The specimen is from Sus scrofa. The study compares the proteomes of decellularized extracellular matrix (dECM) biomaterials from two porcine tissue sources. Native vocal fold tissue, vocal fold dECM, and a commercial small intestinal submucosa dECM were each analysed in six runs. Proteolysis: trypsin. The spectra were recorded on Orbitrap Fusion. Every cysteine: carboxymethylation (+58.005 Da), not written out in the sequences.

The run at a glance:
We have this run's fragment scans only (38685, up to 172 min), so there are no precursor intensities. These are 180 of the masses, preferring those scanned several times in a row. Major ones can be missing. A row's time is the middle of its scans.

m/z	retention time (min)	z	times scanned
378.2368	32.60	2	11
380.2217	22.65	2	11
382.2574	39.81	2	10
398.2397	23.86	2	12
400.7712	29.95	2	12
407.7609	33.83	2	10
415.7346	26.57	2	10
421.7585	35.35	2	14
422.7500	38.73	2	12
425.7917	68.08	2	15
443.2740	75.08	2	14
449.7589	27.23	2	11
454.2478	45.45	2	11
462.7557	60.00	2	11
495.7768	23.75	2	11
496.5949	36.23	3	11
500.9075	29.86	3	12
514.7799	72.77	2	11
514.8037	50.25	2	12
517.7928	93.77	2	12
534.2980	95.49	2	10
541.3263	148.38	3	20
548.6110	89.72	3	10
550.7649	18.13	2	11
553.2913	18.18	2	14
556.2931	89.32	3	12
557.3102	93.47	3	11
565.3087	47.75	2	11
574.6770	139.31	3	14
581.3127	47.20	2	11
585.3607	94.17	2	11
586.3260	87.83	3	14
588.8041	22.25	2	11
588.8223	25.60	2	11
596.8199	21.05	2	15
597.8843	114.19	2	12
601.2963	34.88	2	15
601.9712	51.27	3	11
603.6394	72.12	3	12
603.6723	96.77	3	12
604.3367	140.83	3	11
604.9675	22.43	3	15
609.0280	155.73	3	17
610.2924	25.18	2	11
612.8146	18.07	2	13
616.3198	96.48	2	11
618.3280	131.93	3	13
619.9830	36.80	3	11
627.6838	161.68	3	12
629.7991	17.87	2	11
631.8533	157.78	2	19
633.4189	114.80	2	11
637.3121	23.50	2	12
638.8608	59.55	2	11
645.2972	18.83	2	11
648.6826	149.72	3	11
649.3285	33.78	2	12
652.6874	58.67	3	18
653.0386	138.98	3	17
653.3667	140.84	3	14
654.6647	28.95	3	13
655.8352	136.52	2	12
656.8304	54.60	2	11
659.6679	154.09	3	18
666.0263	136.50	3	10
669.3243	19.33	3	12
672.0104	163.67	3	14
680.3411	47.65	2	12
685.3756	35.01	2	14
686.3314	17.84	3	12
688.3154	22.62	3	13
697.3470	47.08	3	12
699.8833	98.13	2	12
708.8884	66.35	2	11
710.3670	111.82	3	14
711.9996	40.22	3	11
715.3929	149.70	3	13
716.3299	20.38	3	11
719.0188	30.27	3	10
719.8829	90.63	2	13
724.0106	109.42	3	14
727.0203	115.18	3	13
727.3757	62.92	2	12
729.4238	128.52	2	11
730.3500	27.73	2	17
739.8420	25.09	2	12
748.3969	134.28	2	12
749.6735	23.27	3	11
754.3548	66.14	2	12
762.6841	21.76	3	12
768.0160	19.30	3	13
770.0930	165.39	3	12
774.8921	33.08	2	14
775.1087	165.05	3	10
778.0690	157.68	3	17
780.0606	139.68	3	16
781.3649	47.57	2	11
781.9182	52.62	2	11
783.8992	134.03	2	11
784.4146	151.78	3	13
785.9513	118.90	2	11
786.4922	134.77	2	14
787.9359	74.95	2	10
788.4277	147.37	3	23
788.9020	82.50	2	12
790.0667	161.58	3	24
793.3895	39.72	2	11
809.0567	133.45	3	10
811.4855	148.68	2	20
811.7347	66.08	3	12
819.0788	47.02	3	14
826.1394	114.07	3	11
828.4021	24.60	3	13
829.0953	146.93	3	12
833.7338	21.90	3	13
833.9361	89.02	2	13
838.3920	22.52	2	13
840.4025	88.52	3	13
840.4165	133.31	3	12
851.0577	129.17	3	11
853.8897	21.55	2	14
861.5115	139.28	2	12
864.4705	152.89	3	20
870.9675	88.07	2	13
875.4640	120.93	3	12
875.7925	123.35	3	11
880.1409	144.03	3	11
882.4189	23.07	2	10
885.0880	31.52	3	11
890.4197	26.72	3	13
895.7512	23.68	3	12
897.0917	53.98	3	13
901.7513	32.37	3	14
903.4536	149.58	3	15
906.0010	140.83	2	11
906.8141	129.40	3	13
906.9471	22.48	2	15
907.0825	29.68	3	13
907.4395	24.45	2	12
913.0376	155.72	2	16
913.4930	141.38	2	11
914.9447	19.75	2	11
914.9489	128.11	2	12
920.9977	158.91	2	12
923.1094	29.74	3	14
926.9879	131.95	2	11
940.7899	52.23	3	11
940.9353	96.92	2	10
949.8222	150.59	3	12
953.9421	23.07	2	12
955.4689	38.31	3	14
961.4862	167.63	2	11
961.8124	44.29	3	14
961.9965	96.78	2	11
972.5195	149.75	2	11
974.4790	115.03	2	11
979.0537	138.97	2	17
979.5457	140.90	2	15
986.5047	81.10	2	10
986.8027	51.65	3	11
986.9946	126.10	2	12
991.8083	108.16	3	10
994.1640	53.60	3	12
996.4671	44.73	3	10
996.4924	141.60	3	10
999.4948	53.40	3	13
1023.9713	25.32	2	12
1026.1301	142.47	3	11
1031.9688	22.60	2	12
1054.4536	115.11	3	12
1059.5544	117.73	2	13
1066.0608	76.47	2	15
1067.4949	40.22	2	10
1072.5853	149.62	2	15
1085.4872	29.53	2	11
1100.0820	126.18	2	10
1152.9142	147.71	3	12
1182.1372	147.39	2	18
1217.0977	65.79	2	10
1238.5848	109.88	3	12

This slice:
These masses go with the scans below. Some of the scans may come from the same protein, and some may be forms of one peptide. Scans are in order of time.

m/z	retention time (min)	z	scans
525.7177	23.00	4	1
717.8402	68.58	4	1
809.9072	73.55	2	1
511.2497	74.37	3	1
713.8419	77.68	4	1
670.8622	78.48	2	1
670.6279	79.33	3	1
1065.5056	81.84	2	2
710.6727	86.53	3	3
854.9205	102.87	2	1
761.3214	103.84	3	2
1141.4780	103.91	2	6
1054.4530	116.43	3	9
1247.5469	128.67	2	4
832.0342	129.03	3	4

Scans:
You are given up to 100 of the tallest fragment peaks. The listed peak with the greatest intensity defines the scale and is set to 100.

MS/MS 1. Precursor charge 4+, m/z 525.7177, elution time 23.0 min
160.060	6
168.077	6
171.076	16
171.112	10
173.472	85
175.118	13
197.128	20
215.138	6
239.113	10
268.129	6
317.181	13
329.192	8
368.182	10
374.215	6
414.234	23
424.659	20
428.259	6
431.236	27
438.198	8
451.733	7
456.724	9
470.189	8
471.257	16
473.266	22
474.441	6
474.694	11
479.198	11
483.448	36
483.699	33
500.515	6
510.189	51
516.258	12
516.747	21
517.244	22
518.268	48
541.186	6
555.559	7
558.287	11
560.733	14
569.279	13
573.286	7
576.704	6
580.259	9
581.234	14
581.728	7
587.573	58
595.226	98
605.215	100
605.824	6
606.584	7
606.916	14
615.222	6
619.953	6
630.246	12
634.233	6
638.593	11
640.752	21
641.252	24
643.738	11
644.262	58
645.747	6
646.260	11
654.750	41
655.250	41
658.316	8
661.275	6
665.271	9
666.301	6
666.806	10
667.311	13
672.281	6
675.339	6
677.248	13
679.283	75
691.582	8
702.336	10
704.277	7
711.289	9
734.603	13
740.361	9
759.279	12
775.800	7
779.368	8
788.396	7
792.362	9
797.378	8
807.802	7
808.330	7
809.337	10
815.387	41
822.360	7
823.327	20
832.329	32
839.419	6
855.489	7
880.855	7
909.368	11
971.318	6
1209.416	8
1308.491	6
Call: THN[Deamidated]CGHQEDAGVICSGAQR, probability 80%; or THNCGHQ[Deamidated]EDAGVICSGAQR, probability 15%
Source protein: Scavenger receptor cysteine-rich domain-containing protein DMBT1 (DMBT1, Q4A3R3)
Peak labels (best match): 175.118 y1, 374.215 y3, 431.236 y4, 518.268 y5, 679.283 y6, 792.362 y7, 239.113 b2, 541.186 b9++, 576.704 b10++, 1209.416 b11, 605.215 b11++, 1308.491 b12, 654.750 b12++, 711.289 b13++, 661.275 y6-H2O, 645.747 b12-H2O++, 655.250 b12++ isotope

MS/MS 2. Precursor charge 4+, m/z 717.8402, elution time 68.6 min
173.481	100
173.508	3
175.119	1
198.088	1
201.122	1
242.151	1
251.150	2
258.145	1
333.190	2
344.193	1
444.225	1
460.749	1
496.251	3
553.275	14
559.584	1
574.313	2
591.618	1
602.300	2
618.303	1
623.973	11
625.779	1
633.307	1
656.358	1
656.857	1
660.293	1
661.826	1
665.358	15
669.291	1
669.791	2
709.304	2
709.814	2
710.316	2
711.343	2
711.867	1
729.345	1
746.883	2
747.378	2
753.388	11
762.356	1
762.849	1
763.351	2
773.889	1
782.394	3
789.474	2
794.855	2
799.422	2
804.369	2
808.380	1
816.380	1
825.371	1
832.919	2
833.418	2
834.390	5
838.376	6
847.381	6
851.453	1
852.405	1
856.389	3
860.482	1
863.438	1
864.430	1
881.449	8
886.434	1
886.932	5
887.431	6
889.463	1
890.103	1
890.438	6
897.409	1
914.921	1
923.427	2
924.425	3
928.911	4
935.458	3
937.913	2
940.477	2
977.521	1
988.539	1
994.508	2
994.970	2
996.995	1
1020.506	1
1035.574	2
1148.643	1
Call: LHCLQNHM[Oxidation]QASVSTSYLQSLGYSAR, probability 90%
Source protein: Scavenger receptor cysteine-rich domain-containing protein DMBT1 (DMBT1, Q4A3R3)
Peak labels: 175.119 y1, 333.190 y3, 496.251 y4, 553.275 y5, 753.388 y7, 881.449 y8, 251.150 b2, 625.779 b10++, 669.291 b11++, 856.389 b15++, 937.913 b16++, 863.438 y8-H2O, 864.430 y8-NH3, 660.293 b11-H2O++, 709.814 b12-H2O++, 710.316 b12-NH3++, 847.381 b15-H2O++, 928.911 b16-H2O++, 258.145 ASV internal

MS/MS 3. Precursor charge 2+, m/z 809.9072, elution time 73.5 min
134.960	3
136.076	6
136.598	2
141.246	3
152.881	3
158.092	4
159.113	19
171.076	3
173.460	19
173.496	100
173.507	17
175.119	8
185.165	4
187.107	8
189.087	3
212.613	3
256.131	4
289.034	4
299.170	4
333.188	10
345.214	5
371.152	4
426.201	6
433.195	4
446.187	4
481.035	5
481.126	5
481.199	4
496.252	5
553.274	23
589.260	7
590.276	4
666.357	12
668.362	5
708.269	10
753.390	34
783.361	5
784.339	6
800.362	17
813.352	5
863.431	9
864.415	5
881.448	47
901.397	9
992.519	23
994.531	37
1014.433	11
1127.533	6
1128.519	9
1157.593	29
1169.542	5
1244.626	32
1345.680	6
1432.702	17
Against scan 2, the neutral mass is about 1249.53 Da lighter. Shared peaks include that scan's y1, y3, y4, y5, y7 and y8.
Call: SVSTSYLQSLGYSAR, probability 99%
Source protein: Scavenger receptor cysteine-rich domain-containing protein DMBT1 (DMBT1, Q4A3R3)
Peak labels: 175.119 y1, 333.188 y3, 496.252 y4, 553.274 y5, 666.357 y6, 753.390 y7, 881.448 y8, 994.531 y9, 1157.593 y10, 1244.626 y11, 1345.680 y12, 1432.702 y13, 187.107 b2, 158.092 y1-NH3, 863.431 y8-H2O, 864.415 y8-NH3, 256.131 b3-H2O, 159.113 a2, 171.076 ST-H2O internal, 189.087 ST internal, 136.076 Y immonium

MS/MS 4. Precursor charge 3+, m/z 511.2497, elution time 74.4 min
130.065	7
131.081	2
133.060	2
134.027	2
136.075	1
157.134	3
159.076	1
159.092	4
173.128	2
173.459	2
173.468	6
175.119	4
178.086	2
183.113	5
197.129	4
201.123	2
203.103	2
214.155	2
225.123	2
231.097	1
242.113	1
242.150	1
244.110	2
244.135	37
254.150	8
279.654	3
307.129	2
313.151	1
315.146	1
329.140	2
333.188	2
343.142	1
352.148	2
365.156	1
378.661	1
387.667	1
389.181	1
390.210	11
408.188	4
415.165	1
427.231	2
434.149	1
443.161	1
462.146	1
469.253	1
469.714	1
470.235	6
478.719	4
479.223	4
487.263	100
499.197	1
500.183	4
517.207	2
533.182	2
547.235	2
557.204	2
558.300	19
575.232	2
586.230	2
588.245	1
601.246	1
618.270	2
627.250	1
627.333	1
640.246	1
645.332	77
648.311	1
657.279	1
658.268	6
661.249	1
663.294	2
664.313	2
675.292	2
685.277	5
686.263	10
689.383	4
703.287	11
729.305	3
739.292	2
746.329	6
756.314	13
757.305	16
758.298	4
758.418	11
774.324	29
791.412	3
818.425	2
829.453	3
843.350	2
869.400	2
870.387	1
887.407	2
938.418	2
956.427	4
Call: QLGCGWAISAPGSAR, probability 99%
Source protein: a variant or close relative of Scavenger receptor cysteine-rich domain-containing protein DMBT1 (DMBT1, Q4A3R3)
Peak labels: 175.119 y1, 333.188 y3, 390.210 y4, 487.263 y5, 244.135 y5++, 558.300 y6, 279.654 y6++, 645.332 y7, 758.418 y8, 829.453 y9, 242.150 b2, 517.207 b5, 703.287 b6, 774.324 b7, 887.407 b8, 469.253 y5-H2O, 470.235 y5-NH3, 225.123 b2-NH3, 443.161 b4-NH3, 499.197 b5-H2O, 500.183 b5-NH3, 685.277 b6-H2O, 686.263 b6-NH3, 756.314 b7-H2O, 757.305 b7-NH3, 869.400 b8-H2O, 870.387 b8-NH3, 956.427 b9-H2O, 214.155 a2, 675.292 a6, 746.329 a7, 131.081 SA-CO internal, 159.076 SA internal, 173.128 IS-CO internal, 183.113 IS-H2O internal, 201.123 IS internal, 242.113 PGS internal, 244.110 GW internal, 313.151 SAPG internal, 315.146 GWA internal, 462.146 GCGW internal, 159.092 W immonium

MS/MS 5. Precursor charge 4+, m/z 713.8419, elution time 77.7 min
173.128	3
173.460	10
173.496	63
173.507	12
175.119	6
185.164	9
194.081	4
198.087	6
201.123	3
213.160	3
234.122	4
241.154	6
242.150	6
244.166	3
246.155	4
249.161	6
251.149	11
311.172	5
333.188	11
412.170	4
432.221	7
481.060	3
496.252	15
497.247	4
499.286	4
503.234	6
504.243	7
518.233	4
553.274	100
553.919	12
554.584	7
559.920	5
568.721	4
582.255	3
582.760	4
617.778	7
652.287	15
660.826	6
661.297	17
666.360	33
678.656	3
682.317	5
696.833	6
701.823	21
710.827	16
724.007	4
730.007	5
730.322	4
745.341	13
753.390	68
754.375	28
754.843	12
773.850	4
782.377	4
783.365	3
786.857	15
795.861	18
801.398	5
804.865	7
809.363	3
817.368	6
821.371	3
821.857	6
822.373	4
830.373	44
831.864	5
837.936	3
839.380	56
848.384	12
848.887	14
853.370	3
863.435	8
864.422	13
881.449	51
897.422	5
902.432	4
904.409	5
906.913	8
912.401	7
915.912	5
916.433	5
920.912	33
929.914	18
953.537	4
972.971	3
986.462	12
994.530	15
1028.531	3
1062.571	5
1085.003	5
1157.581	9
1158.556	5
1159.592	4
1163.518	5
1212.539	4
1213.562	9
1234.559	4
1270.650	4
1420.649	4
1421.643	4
Against scan 2, the neutral mass is about 15.99 Da lighter. Shared peaks include scan 2's b2, y1, y3, y4, y5, y7 and y8. Shifted by that mass, divided by the ion's charge: scan 2's b10++ to 617.778, b11++ to 661.297, b15++ to 848.384, b16++ to 929.914.
Call: LHCLQNHMQASVSTSYLQSLGYSAR, probability 99%
Source protein: Scavenger receptor cysteine-rich domain-containing protein DMBT1 (DMBT1, Q4A3R3)
Peak labels: 175.119 y1, 246.155 y2, 333.188 y3, 496.252 y4, 553.274 y5, 666.360 y6, 753.390 y7, 881.449 y8, 994.530 y9, 1157.581 y10, 251.149 b2, 412.170 b3, 904.409 b7, 518.233 b8++, 1163.518 b9, 582.255 b9++, 1234.559 b10, 617.778 b10++, 661.297 b11++, 1420.649 b12, 710.827 b12++, 503.234 b13+++, 804.865 b14++, 848.384 b15++, 929.914 b16++, 986.462 b17++, 863.435 y8-H2O, 864.422 y8-NH3, 432.221 y8-H2O++, 801.398 y15-NH3++, 652.287 b11-H2O++, 701.823 b12-H2O++, 745.341 b13-H2O++, 795.861 b14-H2O++, 839.380 b15-H2O++, 920.912 b16-H2O++, 1085.003 b19-H2O++, 173.128 SL-CO internal, 201.123 SL internal, 242.150 LQ internal, 582.760 b9++ isotope, 848.887 b15++ isotope, 1421.643 b12 isotope

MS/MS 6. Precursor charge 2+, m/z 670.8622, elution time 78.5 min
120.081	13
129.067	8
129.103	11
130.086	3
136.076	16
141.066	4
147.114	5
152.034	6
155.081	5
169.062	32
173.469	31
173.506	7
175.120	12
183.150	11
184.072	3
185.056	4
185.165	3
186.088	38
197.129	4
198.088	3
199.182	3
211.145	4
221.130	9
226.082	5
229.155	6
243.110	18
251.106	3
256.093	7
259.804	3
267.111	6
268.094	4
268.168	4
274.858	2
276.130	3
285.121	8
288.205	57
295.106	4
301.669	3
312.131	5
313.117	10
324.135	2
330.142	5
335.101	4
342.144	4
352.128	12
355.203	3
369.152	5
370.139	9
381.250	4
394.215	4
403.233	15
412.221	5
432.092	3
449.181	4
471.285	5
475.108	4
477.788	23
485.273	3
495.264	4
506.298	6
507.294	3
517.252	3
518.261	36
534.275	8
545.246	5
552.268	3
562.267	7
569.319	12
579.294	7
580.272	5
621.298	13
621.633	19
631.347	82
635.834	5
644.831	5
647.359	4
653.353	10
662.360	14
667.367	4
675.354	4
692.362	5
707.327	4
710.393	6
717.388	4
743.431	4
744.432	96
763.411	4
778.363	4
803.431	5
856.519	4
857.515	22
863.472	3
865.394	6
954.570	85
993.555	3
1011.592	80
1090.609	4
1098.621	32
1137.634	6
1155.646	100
Call: GQGSGPILLDDLR, probability 99%
Source protein: Scavenger receptor cysteine-rich domain-containing protein DMBT1 (DMBT1, Q4A3R3)
Peak labels: 175.120 y1, 288.205 y2, 403.233 y3, 518.261 y4, 631.347 y5, 744.432 y6, 857.515 y7, 954.570 y8, 477.788 y8++, 1011.592 y9, 506.298 y9++, 1098.621 y10, 1155.646 y11, 186.088 b2, 243.110 b3, 330.142 b4, 710.393 b8, 1137.634 y11-H2O, 569.319 y11-H2O++, 169.062 b2-NH3, 226.082 b3-NH3, 312.131 b4-H2O, 313.117 b4-NH3, 369.152 b5-H2O, 370.139 b5-NH3, 579.294 b7-H2O, 580.272 b7-NH3, 662.360 parent-NH3++, 155.081 GP internal, 183.150 PI-CO internal, 211.145 PI internal, 268.168 GPI internal, 355.203 SGPI internal, 381.250 GPIL internal, 667.367 PILLDD internal

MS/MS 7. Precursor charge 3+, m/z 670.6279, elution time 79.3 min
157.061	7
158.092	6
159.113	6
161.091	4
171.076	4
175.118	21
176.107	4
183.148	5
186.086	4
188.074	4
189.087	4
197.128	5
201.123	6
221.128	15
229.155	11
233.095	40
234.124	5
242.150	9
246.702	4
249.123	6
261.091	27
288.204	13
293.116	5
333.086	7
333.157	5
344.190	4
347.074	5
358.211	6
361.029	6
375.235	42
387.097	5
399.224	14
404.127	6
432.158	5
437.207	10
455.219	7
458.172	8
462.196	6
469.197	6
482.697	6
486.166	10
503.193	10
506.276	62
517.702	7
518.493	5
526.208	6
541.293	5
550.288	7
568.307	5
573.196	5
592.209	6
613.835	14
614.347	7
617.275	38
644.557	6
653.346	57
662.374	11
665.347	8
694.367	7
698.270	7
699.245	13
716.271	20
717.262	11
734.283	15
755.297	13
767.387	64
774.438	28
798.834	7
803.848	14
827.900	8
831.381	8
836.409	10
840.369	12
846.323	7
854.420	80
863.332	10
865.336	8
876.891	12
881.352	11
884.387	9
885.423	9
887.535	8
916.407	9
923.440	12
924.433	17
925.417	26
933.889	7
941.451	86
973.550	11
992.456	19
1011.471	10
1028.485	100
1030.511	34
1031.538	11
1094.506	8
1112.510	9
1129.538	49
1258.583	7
Call: VCNGASGSFTSSSNFMSIR, probability 99%
Source protein: Scavenger receptor cysteine-rich domain-containing protein DMBT1 (DMBT1, Q4A3R3)
Peak labels: 175.118 y1, 288.204 y2, 375.235 y3, 506.276 y4, 653.346 y5, 767.387 y6, 854.420 y7, 941.451 y8, 1028.485 y9, 1129.538 y10, 261.091 b2, 432.158 b4, 503.193 b5, 734.283 b8, 881.352 b9, 158.092 y1-NH3, 358.211 y3-NH3, 836.409 y7-H2O, 923.440 y8-H2O, 924.433 y8-NH3, 1112.510 y10-NH3, 1258.583 y11-H2O, 486.166 b5-NH3, 573.196 b6-NH3, 716.271 b8-H2O, 863.332 b9-H2O, 233.095 a2, 161.091 TS-CO internal, 171.076 TS-H2O internal, 189.087 TS internal, 201.123 SI internal, 221.128 FT-CO internal, 249.123 FT internal, 333.086 CNG internal, 404.127 CNGA internal

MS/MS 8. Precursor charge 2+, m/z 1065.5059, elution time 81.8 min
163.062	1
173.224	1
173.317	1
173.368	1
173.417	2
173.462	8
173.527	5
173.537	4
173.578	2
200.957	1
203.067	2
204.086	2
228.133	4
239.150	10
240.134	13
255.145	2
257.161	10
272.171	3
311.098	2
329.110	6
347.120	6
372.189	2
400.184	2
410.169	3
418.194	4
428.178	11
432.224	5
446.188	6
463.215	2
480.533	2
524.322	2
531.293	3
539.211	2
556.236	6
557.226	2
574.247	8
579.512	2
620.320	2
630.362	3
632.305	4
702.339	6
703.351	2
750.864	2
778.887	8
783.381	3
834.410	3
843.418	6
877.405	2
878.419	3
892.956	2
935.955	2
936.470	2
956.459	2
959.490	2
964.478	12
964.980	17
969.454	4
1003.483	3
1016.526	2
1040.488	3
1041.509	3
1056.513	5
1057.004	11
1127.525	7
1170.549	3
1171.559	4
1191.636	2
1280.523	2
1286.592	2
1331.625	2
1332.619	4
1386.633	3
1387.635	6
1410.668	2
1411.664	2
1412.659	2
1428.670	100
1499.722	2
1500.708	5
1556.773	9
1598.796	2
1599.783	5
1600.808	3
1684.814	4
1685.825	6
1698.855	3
Call: SDGSVQKPGFSAWYNSFPR, probability 99%
Source protein: Scavenger receptor cysteine-rich domain-containing protein DMBT1 (DMBT1, Q4A3R3)
Peak labels: 272.171 y2, 620.320 y5, 783.381 y6, 969.454 y7, 1040.488 y8, 1127.525 y9, 1331.625 y11, 1428.670 y12, 1556.773 y13, 778.887 y13++, 1684.814 y14, 935.955 y16++, 964.478 y17++, 203.067 b2, 347.120 b4, 446.188 b5, 574.247 b6, 702.339 b7, 1003.483 b10, 255.145 y2-NH3, 1410.668 y12-H2O, 1411.664 y12-NH3, 834.410 y14-NH3++, 329.110 b4-H2O, 428.178 b5-H2O, 556.236 b6-H2O, 557.226 b6-NH3, 418.194 a5, 1056.513 parent-H2O++, 1057.004 parent-NH3++, 228.133 VQ internal, 257.161 QK internal, 372.189 GSVQ internal, 964.980 y17++ isotope, 1412.659 y12-NH3 isotope, 1685.825 y14 isotope

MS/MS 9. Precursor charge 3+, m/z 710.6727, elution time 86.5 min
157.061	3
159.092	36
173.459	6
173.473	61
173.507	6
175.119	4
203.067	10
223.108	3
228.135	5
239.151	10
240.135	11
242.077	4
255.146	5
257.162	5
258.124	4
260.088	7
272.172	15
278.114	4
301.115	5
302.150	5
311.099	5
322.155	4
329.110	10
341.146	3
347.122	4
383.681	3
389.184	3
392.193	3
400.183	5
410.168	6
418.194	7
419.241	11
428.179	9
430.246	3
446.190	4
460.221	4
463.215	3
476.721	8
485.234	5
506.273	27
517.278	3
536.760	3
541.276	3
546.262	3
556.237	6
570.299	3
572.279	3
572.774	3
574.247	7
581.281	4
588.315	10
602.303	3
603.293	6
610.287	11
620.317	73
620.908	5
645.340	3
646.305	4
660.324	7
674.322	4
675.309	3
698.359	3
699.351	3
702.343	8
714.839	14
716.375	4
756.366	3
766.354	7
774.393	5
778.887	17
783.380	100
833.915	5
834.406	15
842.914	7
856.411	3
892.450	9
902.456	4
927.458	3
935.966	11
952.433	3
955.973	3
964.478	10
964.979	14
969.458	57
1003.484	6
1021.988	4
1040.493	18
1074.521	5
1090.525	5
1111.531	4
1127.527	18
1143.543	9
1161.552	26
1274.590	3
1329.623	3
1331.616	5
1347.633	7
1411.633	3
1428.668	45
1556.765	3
Same neutral mass as scan 8, in a different charge state, but 5 min later. Shared peaks include that scan's y8, y9, y11, y12, y13, y13++, y16++ and y17++.
Call: SDGSVQKPGFSAWYNSFPR, probability 99%
Source protein: Scavenger receptor cysteine-rich domain-containing protein DMBT1 (DMBT1, Q4A3R3)
Peak labels: 175.119 y1, 272.172 y2, 419.241 y3, 506.273 y4, 620.317 y5, 783.380 y6, 392.193 y6++, 969.458 y7, 485.234 y7++, 1040.493 y8, 1127.527 y9, 1274.590 y10, 1331.616 y11, 1428.668 y12, 714.839 y12++, 1556.765 y13, 778.887 y13++, 842.914 y14++, 892.450 y15++, 935.966 y16++, 964.478 y17++, 1021.988 y18++, 203.067 b2, 260.088 b3, 347.122 b4, 446.190 b5, 574.247 b6, 702.343 b7, 856.411 b9, 1003.484 b10, 1090.525 b11, 1161.552 b12, 581.281 b12++, 1347.633 b13, 674.322 b13++, 255.146 y2-NH3, 602.303 y5-H2O, 603.293 y5-NH3, 302.150 y5-NH3++, 766.354 y6-NH3, 383.681 y6-NH3++, 952.433 y7-NH3, 476.721 y7-NH3++, 1411.633 y12-NH3, 833.915 y14-H2O++, 834.406 y14-NH3++, 927.458 y16-NH3++, 955.973 y17-NH3++, 242.077 b3-H2O, 329.110 b4-H2O, 428.179 b5-H2O, 556.237 b6-H2O, 536.760 b11-H2O++, 1143.543 b12-H2O, 572.279 b12-H2O++, 1329.623 b13-H2O, 418.194 a5, 228.135 VQ internal, 257.162 QK internal, 258.124 AW internal, 278.114 YN internal, 389.184 PGFS internal, 430.246 KPGF internal, 460.221 PGFSA internal, 159.092 W immonium, 964.979 y17++ isotope

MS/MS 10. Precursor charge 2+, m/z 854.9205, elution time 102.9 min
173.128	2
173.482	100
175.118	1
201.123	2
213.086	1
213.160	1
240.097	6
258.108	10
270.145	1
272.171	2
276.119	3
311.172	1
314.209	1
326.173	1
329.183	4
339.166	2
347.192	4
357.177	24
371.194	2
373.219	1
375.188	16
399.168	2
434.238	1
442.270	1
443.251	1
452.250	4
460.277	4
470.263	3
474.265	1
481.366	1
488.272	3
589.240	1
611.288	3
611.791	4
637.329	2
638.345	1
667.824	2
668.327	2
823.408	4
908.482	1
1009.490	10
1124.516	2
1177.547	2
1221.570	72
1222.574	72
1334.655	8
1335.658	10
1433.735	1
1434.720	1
Call: SSTVIPDWWYTTPR, probability 99%
Source protein: a variant or close relative of Scavenger receptor cysteine-rich domain-containing protein DMBT1 (DMBT1, Q4A3R3)
Peak labels: 175.118 y1, 272.171 y2, 373.219 y3, 474.265 y4, 637.329 y5, 823.408 y6, 1009.490 y7, 1124.516 y8, 1221.570 y9, 611.288 y9++, 1334.655 y10, 667.824 y10++, 276.119 b3, 375.188 b4, 488.272 b5, 258.108 b3-H2O, 357.177 b4-H2O, 470.263 b5-H2O, 347.192 a4, 460.277 a5, 173.128 TV-CO internal, 201.123 TV internal, 213.086 PD internal, 213.160 VI internal, 314.209 TVI internal, 326.173 IPD internal, 399.168 PDW internal, 611.791 y9++ isotope, 668.327 y10++ isotope, 1222.574 y9 isotope, 1335.658 y10 isotope

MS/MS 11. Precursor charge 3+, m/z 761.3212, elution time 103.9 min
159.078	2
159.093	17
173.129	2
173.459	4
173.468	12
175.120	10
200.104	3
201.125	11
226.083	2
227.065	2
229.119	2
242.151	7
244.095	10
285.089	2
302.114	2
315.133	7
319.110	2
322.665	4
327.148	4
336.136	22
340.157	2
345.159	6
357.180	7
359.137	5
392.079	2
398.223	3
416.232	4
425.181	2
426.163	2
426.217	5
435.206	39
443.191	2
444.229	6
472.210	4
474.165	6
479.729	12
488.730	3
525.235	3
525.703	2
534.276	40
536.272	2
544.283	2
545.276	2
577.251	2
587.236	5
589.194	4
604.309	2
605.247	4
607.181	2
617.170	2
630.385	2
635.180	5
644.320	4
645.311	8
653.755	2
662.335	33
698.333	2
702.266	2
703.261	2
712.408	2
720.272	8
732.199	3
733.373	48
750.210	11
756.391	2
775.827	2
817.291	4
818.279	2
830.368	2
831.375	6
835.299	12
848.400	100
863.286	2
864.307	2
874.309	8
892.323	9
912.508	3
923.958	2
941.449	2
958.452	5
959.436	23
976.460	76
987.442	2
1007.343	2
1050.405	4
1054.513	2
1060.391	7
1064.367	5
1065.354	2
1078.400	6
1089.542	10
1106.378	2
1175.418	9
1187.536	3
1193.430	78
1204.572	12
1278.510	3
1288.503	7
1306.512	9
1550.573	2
Call: WGTVCDDGWDIQDAQVVCR, probability 85%; or GWTVCDDGWDIQDAQVVCR, probability 15%
Source protein: Scavenger receptor cysteine-rich domain-containing protein DMBT1 (DMBT1, Q4A3R3)
Peak labels (best match): 175.120 y1, 336.136 y2, 435.206 y3, 534.276 y4, 662.335 y5, 733.373 y6, 848.400 y7, 976.460 y8, 488.730 y8++, 1089.542 y9, 545.276 y9++, 1204.572 y10, 345.159 b3, 444.229 b4, 605.247 b5, 720.272 b6, 835.299 b7, 892.323 b8, 1078.400 b9, 1193.430 b10, 1306.512 b11, 319.110 y2-NH3, 645.311 y5-NH3, 831.375 y7-NH3, 958.452 y8-H2O, 959.436 y8-NH3, 479.729 y8-H2O++, 536.272 y9-H2O++, 1187.536 y10-NH3, 830.368 y14-H2O++, 327.148 b3-H2O, 426.217 b4-H2O, 587.236 b5-H2O, 702.266 b6-H2O, 817.291 b7-H2O, 874.309 b8-H2O, 1060.391 b9-H2O, 1175.418 b10-H2O, 1288.503 b11-H2O, 416.232 a4, 577.251 a5, 1050.405 a9, 159.078 GT internal, 173.129 TV-CO internal, 200.104 AQ internal, 201.125 TV internal, 229.119 DI internal, 242.151 IQ internal, 244.095 QD internal, 302.114 WD internal, 315.133 QDA internal, 357.180 DIQ internal, 359.137 DGW internal, 392.079 CDD internal, 443.191 QDAQ internal, 472.210 DIQD internal, 474.165 DDGW internal, 159.093 W immonium

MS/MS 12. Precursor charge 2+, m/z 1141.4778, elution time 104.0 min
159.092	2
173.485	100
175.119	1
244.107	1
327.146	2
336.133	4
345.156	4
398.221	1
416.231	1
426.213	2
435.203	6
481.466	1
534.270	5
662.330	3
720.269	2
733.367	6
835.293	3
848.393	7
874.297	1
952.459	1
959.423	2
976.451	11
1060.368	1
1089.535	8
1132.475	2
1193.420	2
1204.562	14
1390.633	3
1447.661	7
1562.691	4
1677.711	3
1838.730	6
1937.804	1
The same neutral mass as scan 11, in a different charge state and at about the same time. The peaks in common include that scan's y3, y4, y5, y6, y7, y8, y9 and y10.
Call: WGTVCDDGWDIQDAQVVCR, probability 99%
Source protein: Scavenger receptor cysteine-rich domain-containing protein DMBT1 (DMBT1, Q4A3R3)
Peak labels: 175.119 y1, 336.133 y2, 435.203 y3, 534.270 y4, 662.330 y5, 733.367 y6, 848.393 y7, 976.451 y8, 1089.535 y9, 1204.562 y10, 1390.633 y11, 1447.661 y12, 1562.691 y13, 1677.711 y14, 1838.730 y15, 1937.804 y16, 244.107 b2, 345.156 b3, 720.269 b6, 835.293 b7, 1193.420 b10, 959.423 y8-NH3, 327.146 b3-H2O, 426.213 b4-H2O, 874.297 b8-H2O, 1132.475 parent-H2O++, 159.092 W immonium

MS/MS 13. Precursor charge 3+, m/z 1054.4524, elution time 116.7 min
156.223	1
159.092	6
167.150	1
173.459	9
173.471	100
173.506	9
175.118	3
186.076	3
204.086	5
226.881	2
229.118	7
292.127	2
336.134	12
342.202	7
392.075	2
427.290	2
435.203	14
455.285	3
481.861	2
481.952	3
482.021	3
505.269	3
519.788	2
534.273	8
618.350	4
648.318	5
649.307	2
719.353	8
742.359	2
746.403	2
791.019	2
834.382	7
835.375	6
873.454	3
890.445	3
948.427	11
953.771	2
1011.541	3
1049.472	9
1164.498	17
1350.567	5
Call: VEILYQGSWGTVCDDSWDTNDANVVCR, probability 99%
Source protein: Scavenger receptor cysteine-rich domain-containing protein DMBT1 (DMBT1, Q4A3R3)
Peak labels: 175.118 y1, 336.134 y2, 435.203 y3, 534.273 y4, 648.318 y5, 719.353 y6, 834.382 y7, 948.427 y8, 1049.472 y9, 1164.498 y10, 1350.567 y11, 229.118 b2, 342.202 b3, 455.285 b4, 618.350 b5, 746.403 b6, 890.445 b8, 427.290 a4, 392.075 CDD internal, 159.092 W immonium

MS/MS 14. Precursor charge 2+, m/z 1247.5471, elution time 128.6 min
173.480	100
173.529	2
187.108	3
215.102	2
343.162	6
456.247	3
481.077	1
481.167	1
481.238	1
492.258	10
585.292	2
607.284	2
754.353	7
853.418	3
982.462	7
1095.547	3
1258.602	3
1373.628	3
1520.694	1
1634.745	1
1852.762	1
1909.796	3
Call: DVQLEGGCNFDYIEVFDGPYR, probability 99%
Source protein: a variant or close relative of Scavenger receptor cysteine-rich domain-containing protein DMBT1 (DMBT1, Q4A3R3)
Peak labels: 492.258 y4, 607.284 y5, 754.353 y6, 853.418 y7, 982.462 y8, 1095.547 y9, 1258.602 y10, 1373.628 y11, 1520.694 y12, 1634.745 y13, 1852.762 y15, 1909.796 y16, 215.102 b2, 343.162 b3, 456.247 b4, 585.292 b5, 187.108 a2

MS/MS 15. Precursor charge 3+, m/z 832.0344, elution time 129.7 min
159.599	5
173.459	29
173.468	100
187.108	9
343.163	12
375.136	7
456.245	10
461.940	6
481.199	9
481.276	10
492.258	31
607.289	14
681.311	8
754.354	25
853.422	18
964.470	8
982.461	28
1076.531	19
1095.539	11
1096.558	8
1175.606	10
Same neutral mass as scan 14, at another charge. The peaks in common include that scan's b3, b4, y4, y5, y6, y7, y8 and y9.
Call: DVQLEGGCNFDYIEVFDGPYR, probability 90%
Source protein: a variant or close relative of Scavenger receptor cysteine-rich domain-containing protein DMBT1 (DMBT1, Q4A3R3)
Peak labels: 492.258 y4, 607.289 y5, 754.354 y6, 853.422 y7, 982.461 y8, 1095.539 y9, 343.163 b3, 456.245 b4, 964.470 y8-H2O, 681.311 b7-H2O, 187.108 a2

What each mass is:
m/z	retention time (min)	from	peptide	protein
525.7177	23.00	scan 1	THN[Deamidated]CGHQEDAGVICSGAQR (site uncertain)	DMBT1
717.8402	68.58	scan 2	LHCLQNHM[Oxidation]QASVSTSYLQSLGYSAR	DMBT1
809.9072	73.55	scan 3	SVSTSYLQSLGYSAR	DMBT1
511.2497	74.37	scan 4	QLGCGWAISAPGSAR	a variant or close relative of DMBT1
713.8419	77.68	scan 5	LHCLQNHMQASVSTSYLQSLGYSAR	DMBT1
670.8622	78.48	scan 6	GQGSGPILLDDLR	DMBT1
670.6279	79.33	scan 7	VCNGASGSFTSSSNFMSIR	DMBT1
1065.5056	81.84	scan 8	SDGSVQKPGFSAWYNSFPR	DMBT1
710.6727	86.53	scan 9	SDGSVQKPGFSAWYNSFPR	DMBT1
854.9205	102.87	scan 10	SSTVIPDWWYTTPR	a variant or close relative of DMBT1
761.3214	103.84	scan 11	WGTVCDDGWDIQDAQVVCR	DMBT1
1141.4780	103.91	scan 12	WGTVCDDGWDIQDAQVVCR	DMBT1
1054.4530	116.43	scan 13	VEILYQGSWGTVCDDSWDTNDANVVCR	DMBT1
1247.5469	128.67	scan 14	DVQLEGGCNFDYIEVFDGPYR	a variant or close relative of DMBT1
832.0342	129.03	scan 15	DVQLEGGCNFDYIEVFDGPYR	a variant or close relative of DMBT1

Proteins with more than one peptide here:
- Scans 1, 2, 3, 4, 5, 6, 7, 8, 9, 10, 11, 12, 13, 14 and 15: 11 peptides of Scavenger receptor cysteine-rich domain-containing protein DMBT1 (DMBT1, Q4A3R3) or of its close relatives.